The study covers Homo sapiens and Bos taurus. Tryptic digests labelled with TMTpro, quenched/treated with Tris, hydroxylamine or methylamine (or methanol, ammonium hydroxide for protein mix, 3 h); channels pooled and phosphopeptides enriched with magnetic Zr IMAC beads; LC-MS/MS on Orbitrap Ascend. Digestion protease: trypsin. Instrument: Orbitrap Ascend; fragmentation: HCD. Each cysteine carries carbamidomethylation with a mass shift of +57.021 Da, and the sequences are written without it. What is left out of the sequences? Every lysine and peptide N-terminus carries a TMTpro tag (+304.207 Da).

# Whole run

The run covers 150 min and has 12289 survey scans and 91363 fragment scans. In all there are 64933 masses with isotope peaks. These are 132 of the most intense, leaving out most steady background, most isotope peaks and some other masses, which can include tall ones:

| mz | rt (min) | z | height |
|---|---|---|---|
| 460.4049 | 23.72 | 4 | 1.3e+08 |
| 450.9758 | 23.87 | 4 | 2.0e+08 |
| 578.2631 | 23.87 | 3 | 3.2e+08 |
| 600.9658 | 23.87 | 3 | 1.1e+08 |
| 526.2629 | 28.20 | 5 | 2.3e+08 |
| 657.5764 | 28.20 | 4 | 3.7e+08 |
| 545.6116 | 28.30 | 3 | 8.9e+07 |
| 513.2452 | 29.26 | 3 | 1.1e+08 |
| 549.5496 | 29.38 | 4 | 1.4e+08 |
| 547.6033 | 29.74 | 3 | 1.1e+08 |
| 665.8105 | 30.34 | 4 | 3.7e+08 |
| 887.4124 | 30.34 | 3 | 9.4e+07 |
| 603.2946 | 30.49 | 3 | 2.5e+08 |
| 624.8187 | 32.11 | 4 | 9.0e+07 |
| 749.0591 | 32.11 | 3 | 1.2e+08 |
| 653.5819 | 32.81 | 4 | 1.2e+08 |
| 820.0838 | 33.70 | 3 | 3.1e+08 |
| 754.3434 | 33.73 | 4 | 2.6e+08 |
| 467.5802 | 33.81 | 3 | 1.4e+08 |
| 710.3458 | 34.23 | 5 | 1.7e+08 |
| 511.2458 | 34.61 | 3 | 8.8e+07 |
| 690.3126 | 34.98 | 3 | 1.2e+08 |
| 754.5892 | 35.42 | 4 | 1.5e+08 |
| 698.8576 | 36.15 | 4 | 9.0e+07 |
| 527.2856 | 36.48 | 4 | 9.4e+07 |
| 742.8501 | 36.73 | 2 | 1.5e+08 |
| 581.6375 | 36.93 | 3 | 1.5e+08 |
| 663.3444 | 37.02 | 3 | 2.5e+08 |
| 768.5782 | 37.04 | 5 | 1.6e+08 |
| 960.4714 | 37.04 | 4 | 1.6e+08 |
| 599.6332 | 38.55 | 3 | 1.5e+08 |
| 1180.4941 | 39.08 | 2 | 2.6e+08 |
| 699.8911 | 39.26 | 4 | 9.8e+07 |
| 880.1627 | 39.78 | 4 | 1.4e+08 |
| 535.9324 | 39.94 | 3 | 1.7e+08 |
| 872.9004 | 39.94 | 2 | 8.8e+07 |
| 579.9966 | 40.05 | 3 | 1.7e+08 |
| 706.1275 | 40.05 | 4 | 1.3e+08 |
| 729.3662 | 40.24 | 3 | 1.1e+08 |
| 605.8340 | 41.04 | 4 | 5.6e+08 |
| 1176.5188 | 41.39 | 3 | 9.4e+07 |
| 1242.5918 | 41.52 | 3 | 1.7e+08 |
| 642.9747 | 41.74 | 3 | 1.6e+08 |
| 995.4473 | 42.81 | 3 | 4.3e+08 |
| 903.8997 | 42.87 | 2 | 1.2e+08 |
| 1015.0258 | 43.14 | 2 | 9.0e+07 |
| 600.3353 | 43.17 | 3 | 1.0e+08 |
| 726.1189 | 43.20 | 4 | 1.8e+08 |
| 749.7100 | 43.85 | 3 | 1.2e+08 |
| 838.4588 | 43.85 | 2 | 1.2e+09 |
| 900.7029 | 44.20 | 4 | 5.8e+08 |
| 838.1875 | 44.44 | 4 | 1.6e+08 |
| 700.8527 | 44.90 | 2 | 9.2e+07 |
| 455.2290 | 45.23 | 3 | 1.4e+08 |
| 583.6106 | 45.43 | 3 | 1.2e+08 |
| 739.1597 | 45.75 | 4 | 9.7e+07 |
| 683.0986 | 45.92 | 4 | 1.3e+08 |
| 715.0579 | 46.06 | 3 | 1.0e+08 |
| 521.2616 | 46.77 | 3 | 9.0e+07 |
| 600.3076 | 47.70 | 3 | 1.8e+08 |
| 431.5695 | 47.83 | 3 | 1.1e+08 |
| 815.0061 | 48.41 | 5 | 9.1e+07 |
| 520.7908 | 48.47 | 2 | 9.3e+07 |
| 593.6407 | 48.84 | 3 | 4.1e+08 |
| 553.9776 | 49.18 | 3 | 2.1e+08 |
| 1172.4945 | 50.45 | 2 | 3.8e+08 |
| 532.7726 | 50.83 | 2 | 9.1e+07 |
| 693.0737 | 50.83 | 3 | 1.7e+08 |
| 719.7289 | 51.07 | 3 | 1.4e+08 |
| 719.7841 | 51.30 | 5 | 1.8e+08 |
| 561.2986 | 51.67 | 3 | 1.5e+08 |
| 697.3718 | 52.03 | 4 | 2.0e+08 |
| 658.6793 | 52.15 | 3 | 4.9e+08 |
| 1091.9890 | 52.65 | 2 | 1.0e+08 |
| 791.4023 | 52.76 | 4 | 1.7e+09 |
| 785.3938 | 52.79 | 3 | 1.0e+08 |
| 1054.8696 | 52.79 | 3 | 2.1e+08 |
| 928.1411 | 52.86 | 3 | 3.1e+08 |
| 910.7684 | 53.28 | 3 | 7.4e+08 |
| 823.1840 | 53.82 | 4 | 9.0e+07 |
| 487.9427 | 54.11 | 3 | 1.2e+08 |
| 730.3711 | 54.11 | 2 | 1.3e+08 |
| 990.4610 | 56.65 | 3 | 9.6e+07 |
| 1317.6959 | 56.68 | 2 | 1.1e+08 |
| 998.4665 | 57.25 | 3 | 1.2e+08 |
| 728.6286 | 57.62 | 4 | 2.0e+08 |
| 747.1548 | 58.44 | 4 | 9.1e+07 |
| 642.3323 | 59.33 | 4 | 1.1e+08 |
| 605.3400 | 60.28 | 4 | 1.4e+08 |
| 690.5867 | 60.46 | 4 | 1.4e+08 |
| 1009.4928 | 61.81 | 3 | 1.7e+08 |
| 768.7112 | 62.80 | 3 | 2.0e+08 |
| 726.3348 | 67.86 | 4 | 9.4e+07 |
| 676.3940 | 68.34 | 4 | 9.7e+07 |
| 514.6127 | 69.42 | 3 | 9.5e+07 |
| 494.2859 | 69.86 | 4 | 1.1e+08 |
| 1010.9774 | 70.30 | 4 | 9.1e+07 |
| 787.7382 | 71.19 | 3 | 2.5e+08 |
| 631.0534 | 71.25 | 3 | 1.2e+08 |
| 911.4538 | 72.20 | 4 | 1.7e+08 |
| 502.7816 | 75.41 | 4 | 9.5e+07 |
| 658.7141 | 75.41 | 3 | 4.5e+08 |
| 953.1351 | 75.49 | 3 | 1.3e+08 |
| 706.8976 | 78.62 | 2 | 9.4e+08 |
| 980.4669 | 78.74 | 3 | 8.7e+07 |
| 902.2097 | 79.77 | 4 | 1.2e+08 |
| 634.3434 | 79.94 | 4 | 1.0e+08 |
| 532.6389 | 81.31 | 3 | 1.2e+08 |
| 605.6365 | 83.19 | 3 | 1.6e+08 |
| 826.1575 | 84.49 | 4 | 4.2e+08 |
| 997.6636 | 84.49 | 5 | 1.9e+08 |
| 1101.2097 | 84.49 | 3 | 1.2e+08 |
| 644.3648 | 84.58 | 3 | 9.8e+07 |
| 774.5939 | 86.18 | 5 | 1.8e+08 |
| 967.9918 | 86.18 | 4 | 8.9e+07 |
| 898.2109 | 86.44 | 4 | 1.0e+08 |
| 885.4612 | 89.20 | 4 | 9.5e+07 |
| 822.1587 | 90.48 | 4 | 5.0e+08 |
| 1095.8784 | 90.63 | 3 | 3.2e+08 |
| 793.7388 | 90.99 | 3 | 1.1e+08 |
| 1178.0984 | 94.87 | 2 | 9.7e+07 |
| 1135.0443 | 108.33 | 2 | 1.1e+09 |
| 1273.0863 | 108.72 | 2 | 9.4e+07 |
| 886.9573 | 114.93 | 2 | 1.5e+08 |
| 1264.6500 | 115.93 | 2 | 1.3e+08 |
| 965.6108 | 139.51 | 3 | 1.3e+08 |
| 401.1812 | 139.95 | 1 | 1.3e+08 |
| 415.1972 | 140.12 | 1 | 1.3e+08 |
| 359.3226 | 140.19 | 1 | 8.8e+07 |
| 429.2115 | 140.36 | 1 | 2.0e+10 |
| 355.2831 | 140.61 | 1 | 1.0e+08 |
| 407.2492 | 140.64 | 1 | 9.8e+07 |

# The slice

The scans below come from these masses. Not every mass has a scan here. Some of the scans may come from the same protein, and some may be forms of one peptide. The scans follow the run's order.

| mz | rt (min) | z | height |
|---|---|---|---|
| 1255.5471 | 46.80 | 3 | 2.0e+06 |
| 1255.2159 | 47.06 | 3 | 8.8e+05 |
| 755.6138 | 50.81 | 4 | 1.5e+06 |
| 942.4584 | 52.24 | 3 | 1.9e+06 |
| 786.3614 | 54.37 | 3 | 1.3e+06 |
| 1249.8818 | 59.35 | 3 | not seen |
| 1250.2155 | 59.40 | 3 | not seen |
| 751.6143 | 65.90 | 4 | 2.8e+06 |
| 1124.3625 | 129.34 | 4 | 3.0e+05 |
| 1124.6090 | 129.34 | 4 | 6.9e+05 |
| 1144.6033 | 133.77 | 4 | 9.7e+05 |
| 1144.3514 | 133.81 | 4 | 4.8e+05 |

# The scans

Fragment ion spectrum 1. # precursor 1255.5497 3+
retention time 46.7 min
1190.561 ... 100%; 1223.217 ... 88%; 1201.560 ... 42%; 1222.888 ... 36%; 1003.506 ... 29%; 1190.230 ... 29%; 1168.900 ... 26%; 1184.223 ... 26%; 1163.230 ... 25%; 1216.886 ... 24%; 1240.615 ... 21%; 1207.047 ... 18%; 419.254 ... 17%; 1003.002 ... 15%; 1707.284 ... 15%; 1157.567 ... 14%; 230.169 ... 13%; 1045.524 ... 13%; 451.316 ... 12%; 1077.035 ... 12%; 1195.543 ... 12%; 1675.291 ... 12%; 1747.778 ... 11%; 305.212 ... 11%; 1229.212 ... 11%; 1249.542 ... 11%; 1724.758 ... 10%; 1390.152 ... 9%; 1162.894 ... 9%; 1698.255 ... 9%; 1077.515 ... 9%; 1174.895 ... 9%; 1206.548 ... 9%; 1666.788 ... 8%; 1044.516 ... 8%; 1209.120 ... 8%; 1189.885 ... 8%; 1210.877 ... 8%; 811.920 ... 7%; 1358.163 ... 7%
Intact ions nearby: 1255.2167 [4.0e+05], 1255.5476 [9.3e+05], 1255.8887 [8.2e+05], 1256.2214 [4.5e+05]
Annotated peaks: -
Peptide matches: no confident match

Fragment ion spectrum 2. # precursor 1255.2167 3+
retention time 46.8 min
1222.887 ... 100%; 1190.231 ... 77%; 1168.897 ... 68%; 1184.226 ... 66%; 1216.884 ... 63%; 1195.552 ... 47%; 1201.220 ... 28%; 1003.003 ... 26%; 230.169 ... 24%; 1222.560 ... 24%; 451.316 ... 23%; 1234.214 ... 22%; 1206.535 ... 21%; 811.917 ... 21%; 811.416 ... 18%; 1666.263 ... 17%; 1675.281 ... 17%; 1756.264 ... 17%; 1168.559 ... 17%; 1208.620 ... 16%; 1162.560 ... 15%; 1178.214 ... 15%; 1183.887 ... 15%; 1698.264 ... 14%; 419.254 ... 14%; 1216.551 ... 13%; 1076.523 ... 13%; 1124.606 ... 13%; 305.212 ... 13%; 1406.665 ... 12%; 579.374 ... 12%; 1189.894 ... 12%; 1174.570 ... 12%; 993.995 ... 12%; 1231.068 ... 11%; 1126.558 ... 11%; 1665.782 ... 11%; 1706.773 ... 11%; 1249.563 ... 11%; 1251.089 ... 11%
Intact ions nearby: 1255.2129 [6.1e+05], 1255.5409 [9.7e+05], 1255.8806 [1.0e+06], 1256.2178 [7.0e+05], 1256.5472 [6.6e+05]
Annotated peaks: y1 451.316; y2 579.374; y7 1124.606; y11 2+ 811.416; y15 2+ 1003.003; y16 2+ 1076.523; b1 419.254; y15-H2O 2+ 993.995; prec-H3PO4 3+ 1222.560; tag ion 305.212; y11 2+ isotope 811.917; prec-H3PO4 3+ isotope 1222.887
Peptide matches:
  NTS[+79.9663]S[+79.9663]DNSDVEVM[+15.9949]PAQSPREDEESSIQK | outside chance
  NTSS[+79.9663]DNS[+79.9663]DVEVM[+15.9949]PAQSPREDEESSIQK | outside chance
  NTS[+79.9663]SDNS[+79.9663]DVEVM[+15.9949]PAQSPREDEESSIQK | outside chance
  NT[+79.9663]SS[+79.9663]DNSDVEVM[+15.9949]PAQSPREDEESSIQK | outside chance
The site of the modification is ambiguous.

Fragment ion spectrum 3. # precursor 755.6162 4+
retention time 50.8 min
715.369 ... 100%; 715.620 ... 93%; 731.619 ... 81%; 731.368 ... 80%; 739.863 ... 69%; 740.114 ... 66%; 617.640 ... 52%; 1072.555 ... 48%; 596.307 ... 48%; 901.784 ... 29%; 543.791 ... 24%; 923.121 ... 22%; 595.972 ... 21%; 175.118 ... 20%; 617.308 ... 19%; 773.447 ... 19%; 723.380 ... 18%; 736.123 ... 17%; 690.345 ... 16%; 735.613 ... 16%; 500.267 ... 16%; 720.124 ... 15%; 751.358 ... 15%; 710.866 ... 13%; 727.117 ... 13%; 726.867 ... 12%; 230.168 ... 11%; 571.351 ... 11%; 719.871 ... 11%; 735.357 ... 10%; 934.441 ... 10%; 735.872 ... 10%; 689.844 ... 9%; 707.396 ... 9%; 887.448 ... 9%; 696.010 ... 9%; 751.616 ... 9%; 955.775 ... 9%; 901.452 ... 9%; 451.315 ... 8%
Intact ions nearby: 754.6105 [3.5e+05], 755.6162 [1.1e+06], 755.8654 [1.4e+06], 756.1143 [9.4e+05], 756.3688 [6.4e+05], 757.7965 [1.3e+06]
Annotated peaks: y1 175.118; y5 571.351; y7 773.447; y10 1072.555; b7 2+ 543.791; b9 2+ 689.844; prec-NH3 4+ 751.358; prec-NH3 4+ isotope 751.616
Peptide matches:
  SRPTPQDYEM[+15.9949]RVS[+79.9663]PSDTTPLVSR | favoured
  SRPTPQDY[+79.9663]EM[+15.9949]RVSPSDTTPLVSR | outside chance
The site of the modification is ambiguous.

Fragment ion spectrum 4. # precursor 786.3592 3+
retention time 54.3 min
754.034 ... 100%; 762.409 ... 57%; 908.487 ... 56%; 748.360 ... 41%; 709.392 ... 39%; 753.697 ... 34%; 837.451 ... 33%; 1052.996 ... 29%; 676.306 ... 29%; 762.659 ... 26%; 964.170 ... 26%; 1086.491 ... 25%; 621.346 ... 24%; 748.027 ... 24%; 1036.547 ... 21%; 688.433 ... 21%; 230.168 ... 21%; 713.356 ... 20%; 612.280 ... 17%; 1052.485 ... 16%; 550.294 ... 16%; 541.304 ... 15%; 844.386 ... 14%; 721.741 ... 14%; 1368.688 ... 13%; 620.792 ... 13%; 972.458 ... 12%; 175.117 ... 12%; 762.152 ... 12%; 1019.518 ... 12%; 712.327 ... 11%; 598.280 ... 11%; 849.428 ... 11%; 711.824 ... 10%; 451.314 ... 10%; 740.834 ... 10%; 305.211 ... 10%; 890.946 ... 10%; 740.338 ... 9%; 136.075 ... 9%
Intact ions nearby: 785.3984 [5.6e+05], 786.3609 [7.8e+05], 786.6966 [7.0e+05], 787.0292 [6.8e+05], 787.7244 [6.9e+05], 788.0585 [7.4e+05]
Annotated peaks: y1 175.117; b2 550.294; b3 713.356; b4 844.386; b5 972.458; b6 1086.491; b7 2+ 612.280; b8 2+ 676.306; b9 2+ 711.824; b10 2+ 740.338; y5-H3PO4 541.304; y7-H3PO4 709.392; y9-H3PO4 837.451; y10-H3PO4 908.487; y11-H3PO4 1036.547; prec-H3PO4 3+ 753.697; Y immonium 136.075; tag ion 305.211; b9 2+ isotope 712.327; b10 2+ isotope 740.834
Peptide matches:
  MNYMQNHQAGAPAPS[+79.9663]LSR | uncertain
  MNYMQNHQAGAPAPSLS[+79.9663]R | uncertain
The site of the modification is ambiguous.

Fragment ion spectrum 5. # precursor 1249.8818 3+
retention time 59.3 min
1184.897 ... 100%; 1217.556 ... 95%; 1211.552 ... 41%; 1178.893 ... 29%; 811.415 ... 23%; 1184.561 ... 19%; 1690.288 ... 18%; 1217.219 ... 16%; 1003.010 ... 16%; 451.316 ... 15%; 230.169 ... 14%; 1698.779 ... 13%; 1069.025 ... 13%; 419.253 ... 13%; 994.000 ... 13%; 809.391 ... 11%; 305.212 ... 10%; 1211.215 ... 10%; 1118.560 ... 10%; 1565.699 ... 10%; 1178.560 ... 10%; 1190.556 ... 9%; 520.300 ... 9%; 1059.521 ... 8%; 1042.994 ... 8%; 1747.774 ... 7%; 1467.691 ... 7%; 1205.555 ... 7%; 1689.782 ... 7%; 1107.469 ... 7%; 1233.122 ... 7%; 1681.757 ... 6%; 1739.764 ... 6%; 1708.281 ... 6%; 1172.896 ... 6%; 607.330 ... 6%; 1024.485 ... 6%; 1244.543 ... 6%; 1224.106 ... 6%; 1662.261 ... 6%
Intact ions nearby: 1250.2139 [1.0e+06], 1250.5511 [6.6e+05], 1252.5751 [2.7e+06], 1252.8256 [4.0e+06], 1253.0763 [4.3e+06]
Annotated peaks: y1 451.316; y11 2+ 811.415; y15 2+ 1042.994; b1 419.253; b2 520.300; b3 607.330; b5 809.391; y15-H3PO4 2+ 994.000; y16-H3PO4 2+ 1059.521; b8-H3PO4 1107.469; b12-H3PO4 1565.699; prec-H3PO4 3+ 1217.219; tag ion 305.212
Peptide matches:
  NTSSDNS[+79.9663]DVEVMPAQS[+79.9663]PREDEESSIQK | favoured
  NTSS[+79.9663]DNSDVEVMPAQS[+79.9663]PREDEESSIQK | outside chance
The site of the modification is ambiguous.

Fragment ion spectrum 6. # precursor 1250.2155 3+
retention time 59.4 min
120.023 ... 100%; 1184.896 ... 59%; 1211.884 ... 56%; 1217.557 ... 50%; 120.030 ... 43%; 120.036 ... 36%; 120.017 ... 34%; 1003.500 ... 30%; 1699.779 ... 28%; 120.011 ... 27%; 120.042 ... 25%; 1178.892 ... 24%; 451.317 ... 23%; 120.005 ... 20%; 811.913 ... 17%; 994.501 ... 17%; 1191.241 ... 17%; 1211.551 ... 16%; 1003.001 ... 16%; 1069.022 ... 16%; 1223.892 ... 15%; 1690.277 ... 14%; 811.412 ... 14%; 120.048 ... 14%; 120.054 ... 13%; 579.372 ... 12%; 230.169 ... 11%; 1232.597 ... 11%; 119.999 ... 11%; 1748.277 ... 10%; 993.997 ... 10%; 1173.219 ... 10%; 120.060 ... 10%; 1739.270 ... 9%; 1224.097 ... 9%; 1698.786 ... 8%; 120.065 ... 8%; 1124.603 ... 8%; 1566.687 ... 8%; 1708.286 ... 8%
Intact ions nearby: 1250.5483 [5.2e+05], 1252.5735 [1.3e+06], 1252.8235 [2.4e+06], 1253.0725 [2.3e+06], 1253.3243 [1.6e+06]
Annotated peaks: y1 451.317; y2 579.372; y7 1124.603; y11 2+ 811.412; y15-H3PO4 2+ 993.997; y11 2+ isotope 811.913; y15-H3PO4 2+ isotope 994.501
Peptide matches:
  NTSS[+79.9663]DNSDVEVMPAQS[+79.9663]PREDEESSIQK as its M+1 isotope | outside chance
  NTS[+79.9663]SDNSDVEVMPAQS[+79.9663]PREDEESSIQK as its M+1 isotope | outside chance
  NTS[+79.9663]S[+79.9663]DNSDVEVMPAQSPREDEESSIQK as its M+1 isotope | outside chance
  NTSS[+79.9663]DNS[+79.9663]DVEVMPAQSPREDEESSIQK as its M+1 isotope | outside chance
The site of the modification is ambiguous.

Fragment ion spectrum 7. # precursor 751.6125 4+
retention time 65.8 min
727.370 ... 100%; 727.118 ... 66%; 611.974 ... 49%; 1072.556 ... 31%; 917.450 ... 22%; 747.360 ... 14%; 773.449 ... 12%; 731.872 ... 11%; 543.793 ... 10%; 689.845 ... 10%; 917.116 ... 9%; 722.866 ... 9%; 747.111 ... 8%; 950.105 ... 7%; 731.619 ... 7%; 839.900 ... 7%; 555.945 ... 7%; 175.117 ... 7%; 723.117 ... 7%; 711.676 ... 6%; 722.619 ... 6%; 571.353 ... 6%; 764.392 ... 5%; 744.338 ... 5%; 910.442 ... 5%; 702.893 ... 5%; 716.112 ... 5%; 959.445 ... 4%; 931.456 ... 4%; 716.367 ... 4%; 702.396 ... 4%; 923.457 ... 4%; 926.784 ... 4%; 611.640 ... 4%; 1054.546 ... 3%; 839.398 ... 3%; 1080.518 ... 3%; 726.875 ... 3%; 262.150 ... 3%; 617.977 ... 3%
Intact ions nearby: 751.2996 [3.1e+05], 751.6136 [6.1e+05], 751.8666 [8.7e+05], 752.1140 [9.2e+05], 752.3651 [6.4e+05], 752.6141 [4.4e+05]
Annotated peaks: y1 175.117; y2 262.150; y5 571.353; y7 773.449; y10 1072.556; y16 2+ 959.445; b7 2+ 543.793; b9 2+ 689.845; b11 3+ 555.945; b16 3+ 744.338; y10-H2O 1054.546; y14-H3PO4 2+ 764.392; y16-H3PO4 2+ 910.442; y19-H3PO4 2+ 1080.518; prec-H3PO4 4+ 727.118; prec-H2O 4+ 747.111; prec-NH3 4+ 747.360; prec-H3PO4 4+ isotope 727.370
Peptide matches:
  SRPTPQDYEMRVS[+79.9663]PSDTTPLVSR | probable

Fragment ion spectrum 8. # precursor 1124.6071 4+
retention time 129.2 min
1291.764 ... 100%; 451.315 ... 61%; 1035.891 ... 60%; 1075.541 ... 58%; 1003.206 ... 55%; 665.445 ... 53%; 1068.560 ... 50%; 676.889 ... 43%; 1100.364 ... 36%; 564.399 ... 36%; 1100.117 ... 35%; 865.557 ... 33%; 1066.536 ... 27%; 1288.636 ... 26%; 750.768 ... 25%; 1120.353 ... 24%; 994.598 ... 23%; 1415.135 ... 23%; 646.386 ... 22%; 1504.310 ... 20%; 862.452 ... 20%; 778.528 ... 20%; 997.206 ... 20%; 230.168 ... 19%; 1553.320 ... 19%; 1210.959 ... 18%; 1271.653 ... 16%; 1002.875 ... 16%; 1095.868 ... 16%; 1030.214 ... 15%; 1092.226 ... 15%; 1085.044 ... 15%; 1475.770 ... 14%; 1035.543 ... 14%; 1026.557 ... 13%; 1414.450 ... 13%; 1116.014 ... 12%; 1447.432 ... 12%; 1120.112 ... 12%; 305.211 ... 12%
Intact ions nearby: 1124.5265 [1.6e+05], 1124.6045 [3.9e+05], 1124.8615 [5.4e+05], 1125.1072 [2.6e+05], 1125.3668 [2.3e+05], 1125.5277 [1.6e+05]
Annotated peaks: y1 451.315; y2 564.399; y3 665.445; y4 778.528; y5 865.557; y6 994.598; y9 1291.764; y9 2+ 646.386; b10 2+ 676.889; b24 3+ 1068.560; tag ion 305.211
Peptide matches:
  TASPLPLRPDAPVEKS[+79.9663]PEETATQVPSLESLTLK as its M+1 isotope | uncertain
  TASPLPLRPDAPVEKS[+79.9663]PEETATQ[+0.9840]VPSLESLTLK | outside chance
  TASPLPLRPDAPVEKSPEET[+79.9663]ATQVPSLESLTLK as its M+1 isotope | outside chance
  TASPLPLRPDAPVEKSPEETAT[+79.9663]QVPSLESLTLK as its M+1 isotope | outside chance

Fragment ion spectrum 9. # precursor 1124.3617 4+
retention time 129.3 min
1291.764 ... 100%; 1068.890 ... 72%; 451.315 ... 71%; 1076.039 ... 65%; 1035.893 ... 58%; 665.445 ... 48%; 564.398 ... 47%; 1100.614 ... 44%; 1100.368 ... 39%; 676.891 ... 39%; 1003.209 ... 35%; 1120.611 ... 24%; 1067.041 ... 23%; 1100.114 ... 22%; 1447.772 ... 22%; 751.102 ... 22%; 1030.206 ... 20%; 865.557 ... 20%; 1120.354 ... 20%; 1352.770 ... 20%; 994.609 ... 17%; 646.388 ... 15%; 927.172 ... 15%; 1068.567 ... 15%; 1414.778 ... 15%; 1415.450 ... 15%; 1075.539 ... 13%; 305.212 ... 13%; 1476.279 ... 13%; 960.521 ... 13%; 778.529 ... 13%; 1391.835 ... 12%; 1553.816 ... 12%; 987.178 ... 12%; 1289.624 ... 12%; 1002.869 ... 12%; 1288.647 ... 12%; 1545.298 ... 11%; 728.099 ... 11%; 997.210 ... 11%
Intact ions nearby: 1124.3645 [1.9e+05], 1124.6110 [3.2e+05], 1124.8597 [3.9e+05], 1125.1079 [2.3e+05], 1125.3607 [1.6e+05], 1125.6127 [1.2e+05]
Annotated peaks: y1 451.315; y2 564.398; y3 665.445; y4 778.529; y5 865.557; y6 994.609; y9 1291.764; y9 2+ 646.388; b10 1352.770; b10 2+ 676.891; b24 3+ 1068.567; tag ion 305.212
Peptide matches:
  TASPLPLRPDAPVEKS[+79.9663]PEETATQVPSLESLTLK | favoured
  TASPLPLRPDAPVEKSPEETAT[+79.9663]QVPSLESLTLK | outside chance
  TASPLPLRPDAPVEKSPEET[+79.9663]ATQVPSLESLTLK | outside chance
The site of the modification is ambiguous.

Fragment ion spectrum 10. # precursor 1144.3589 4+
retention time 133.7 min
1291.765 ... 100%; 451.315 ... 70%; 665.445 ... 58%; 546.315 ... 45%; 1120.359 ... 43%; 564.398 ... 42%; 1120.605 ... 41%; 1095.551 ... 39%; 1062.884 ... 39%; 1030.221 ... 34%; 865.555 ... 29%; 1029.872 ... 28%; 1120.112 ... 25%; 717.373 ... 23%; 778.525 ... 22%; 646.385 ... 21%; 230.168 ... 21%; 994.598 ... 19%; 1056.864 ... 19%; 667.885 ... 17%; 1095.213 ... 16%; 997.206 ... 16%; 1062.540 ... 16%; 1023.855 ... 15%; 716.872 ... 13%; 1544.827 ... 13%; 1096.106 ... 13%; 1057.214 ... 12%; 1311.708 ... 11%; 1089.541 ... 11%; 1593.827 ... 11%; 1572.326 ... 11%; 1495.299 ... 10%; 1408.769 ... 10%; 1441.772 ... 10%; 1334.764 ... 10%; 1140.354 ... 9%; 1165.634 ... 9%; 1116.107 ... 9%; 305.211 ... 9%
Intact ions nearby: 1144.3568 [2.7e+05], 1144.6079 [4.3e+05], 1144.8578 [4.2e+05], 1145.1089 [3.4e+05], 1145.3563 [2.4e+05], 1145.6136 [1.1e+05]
Annotated peaks: y1 451.315; y2 564.398; y3 665.445; y4 778.525; y5 865.555; y6 994.598; y9 1291.765; y9 2+ 646.385; b10 2+ 716.872; b24 3+ 1095.213; b3-H3PO4 546.315; b10-H3PO4 1334.764; b10-H3PO4 2+ 667.885; b16-H3PO4 2+ 1165.634; tag ion 305.211; b10 2+ isotope 717.373; b24 3+ isotope 1095.551
Peptide matches:
  TAS[+79.9663]PLPLRPDAPVEKS[+79.9663]PEETATQVPSLESLTLK | favoured

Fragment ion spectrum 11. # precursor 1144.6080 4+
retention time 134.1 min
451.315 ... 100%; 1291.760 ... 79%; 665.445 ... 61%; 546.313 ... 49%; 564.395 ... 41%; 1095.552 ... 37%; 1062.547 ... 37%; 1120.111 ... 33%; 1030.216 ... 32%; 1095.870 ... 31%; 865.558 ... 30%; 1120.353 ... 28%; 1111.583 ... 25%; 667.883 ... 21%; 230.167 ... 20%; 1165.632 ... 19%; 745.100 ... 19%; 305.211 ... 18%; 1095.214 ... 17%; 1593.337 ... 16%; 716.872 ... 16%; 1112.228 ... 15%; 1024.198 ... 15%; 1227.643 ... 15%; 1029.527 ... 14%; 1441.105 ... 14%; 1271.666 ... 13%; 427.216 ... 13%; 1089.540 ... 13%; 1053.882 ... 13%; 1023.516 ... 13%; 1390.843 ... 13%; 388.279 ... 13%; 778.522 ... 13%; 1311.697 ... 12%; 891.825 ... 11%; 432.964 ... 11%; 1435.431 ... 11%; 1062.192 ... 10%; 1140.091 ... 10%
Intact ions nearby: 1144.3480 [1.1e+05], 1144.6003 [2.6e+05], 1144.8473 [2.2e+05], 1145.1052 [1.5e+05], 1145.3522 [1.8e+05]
Annotated peaks: y1 451.315; y2 564.395; y3 665.445; y4 778.522; y5 865.558; y9 1291.760; y10 1390.843; b10 2+ 716.872; b23 3+ 1062.192; b24 3+ 1095.214; b3-H3PO4 546.313; b10-H3PO4 2+ 667.883; b16-H3PO4 2+ 1165.632; b24-H3PO4 2+ 1593.337; prec-NH3 4+ 1140.091; PSLE internal 427.216; tag ion 305.211; b24 3+ isotope 1095.552
Peptide matches:
  TAS[+79.9663]PLPLRPDAPVEKS[+79.9663]PEETATQVPSLESLTLK as its M+1 isotope | favoured
  T[+79.9663]ASPLPLRPDAPVEKS[+79.9663]PEETATQVPSLESLTLK as its M+1 isotope | outside chance
The site of the modification is ambiguous.

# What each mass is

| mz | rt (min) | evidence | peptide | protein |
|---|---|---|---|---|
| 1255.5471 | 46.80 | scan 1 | no label | - |
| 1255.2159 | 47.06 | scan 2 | NTS[+79.9663]S[+79.9663]DNSDVEVM[+15.9949]PAQSPREDEESSIQK (only a guess) | CHD8, if the peptide is right |
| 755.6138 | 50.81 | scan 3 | SRPTPQDYEM[+15.9949]RVS[+79.9663]PSDTTPLVSR (site uncertain) | CHD8 |
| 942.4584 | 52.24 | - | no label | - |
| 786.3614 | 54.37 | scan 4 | MNYMQNHQAGAPAPS[+79.9663]LSR (site uncertain) | CHD8 |
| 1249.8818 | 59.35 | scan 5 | NTSSDNS[+79.9663]DVEVMPAQS[+79.9663]PREDEESSIQK (uncertain) | CHD8, if the peptide is right |
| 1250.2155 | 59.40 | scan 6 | NTSS[+79.9663]DNSDVEVMPAQS[+79.9663]PREDEESSIQK as its M+1 isotope (only a guess) | CHD8, if the peptide is right |
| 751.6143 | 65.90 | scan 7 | SRPTPQDYEMRVS[+79.9663]PSDTTPLVSR | CHD8 |
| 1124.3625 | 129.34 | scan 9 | TASPLPLRPDAPVEKS[+79.9663]PEETATQVPSLESLTLK (site uncertain) | CHD8 |
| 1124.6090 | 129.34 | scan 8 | TASPLPLRPDAPVEKS[+79.9663]PEETATQVPSLESLTLK as its M+1 isotope (modification uncertain) | CHD8 |
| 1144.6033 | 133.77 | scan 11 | TAS[+79.9663]PLPLRPDAPVEKS[+79.9663]PEETATQVPSLESLTLK as its M+1 isotope (site uncertain) | CHD8 |
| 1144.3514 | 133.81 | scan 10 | TAS[+79.9663]PLPLRPDAPVEKS[+79.9663]PEETATQVPSLESLTLK (uncertain) | CHD8, if the peptide is right |

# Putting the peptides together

- Scans 3, 4, 7, 8, 9 and 11: 3 peptides of Chromodomain-helicase-DNA-binding protein 8 (CHD8, Q9HCK8). These scans cover residues 1962-1979, 1993-2025 and 2034-2056 of its 2581 residues. Scans 2, 5, 6 and 10 may belong here too.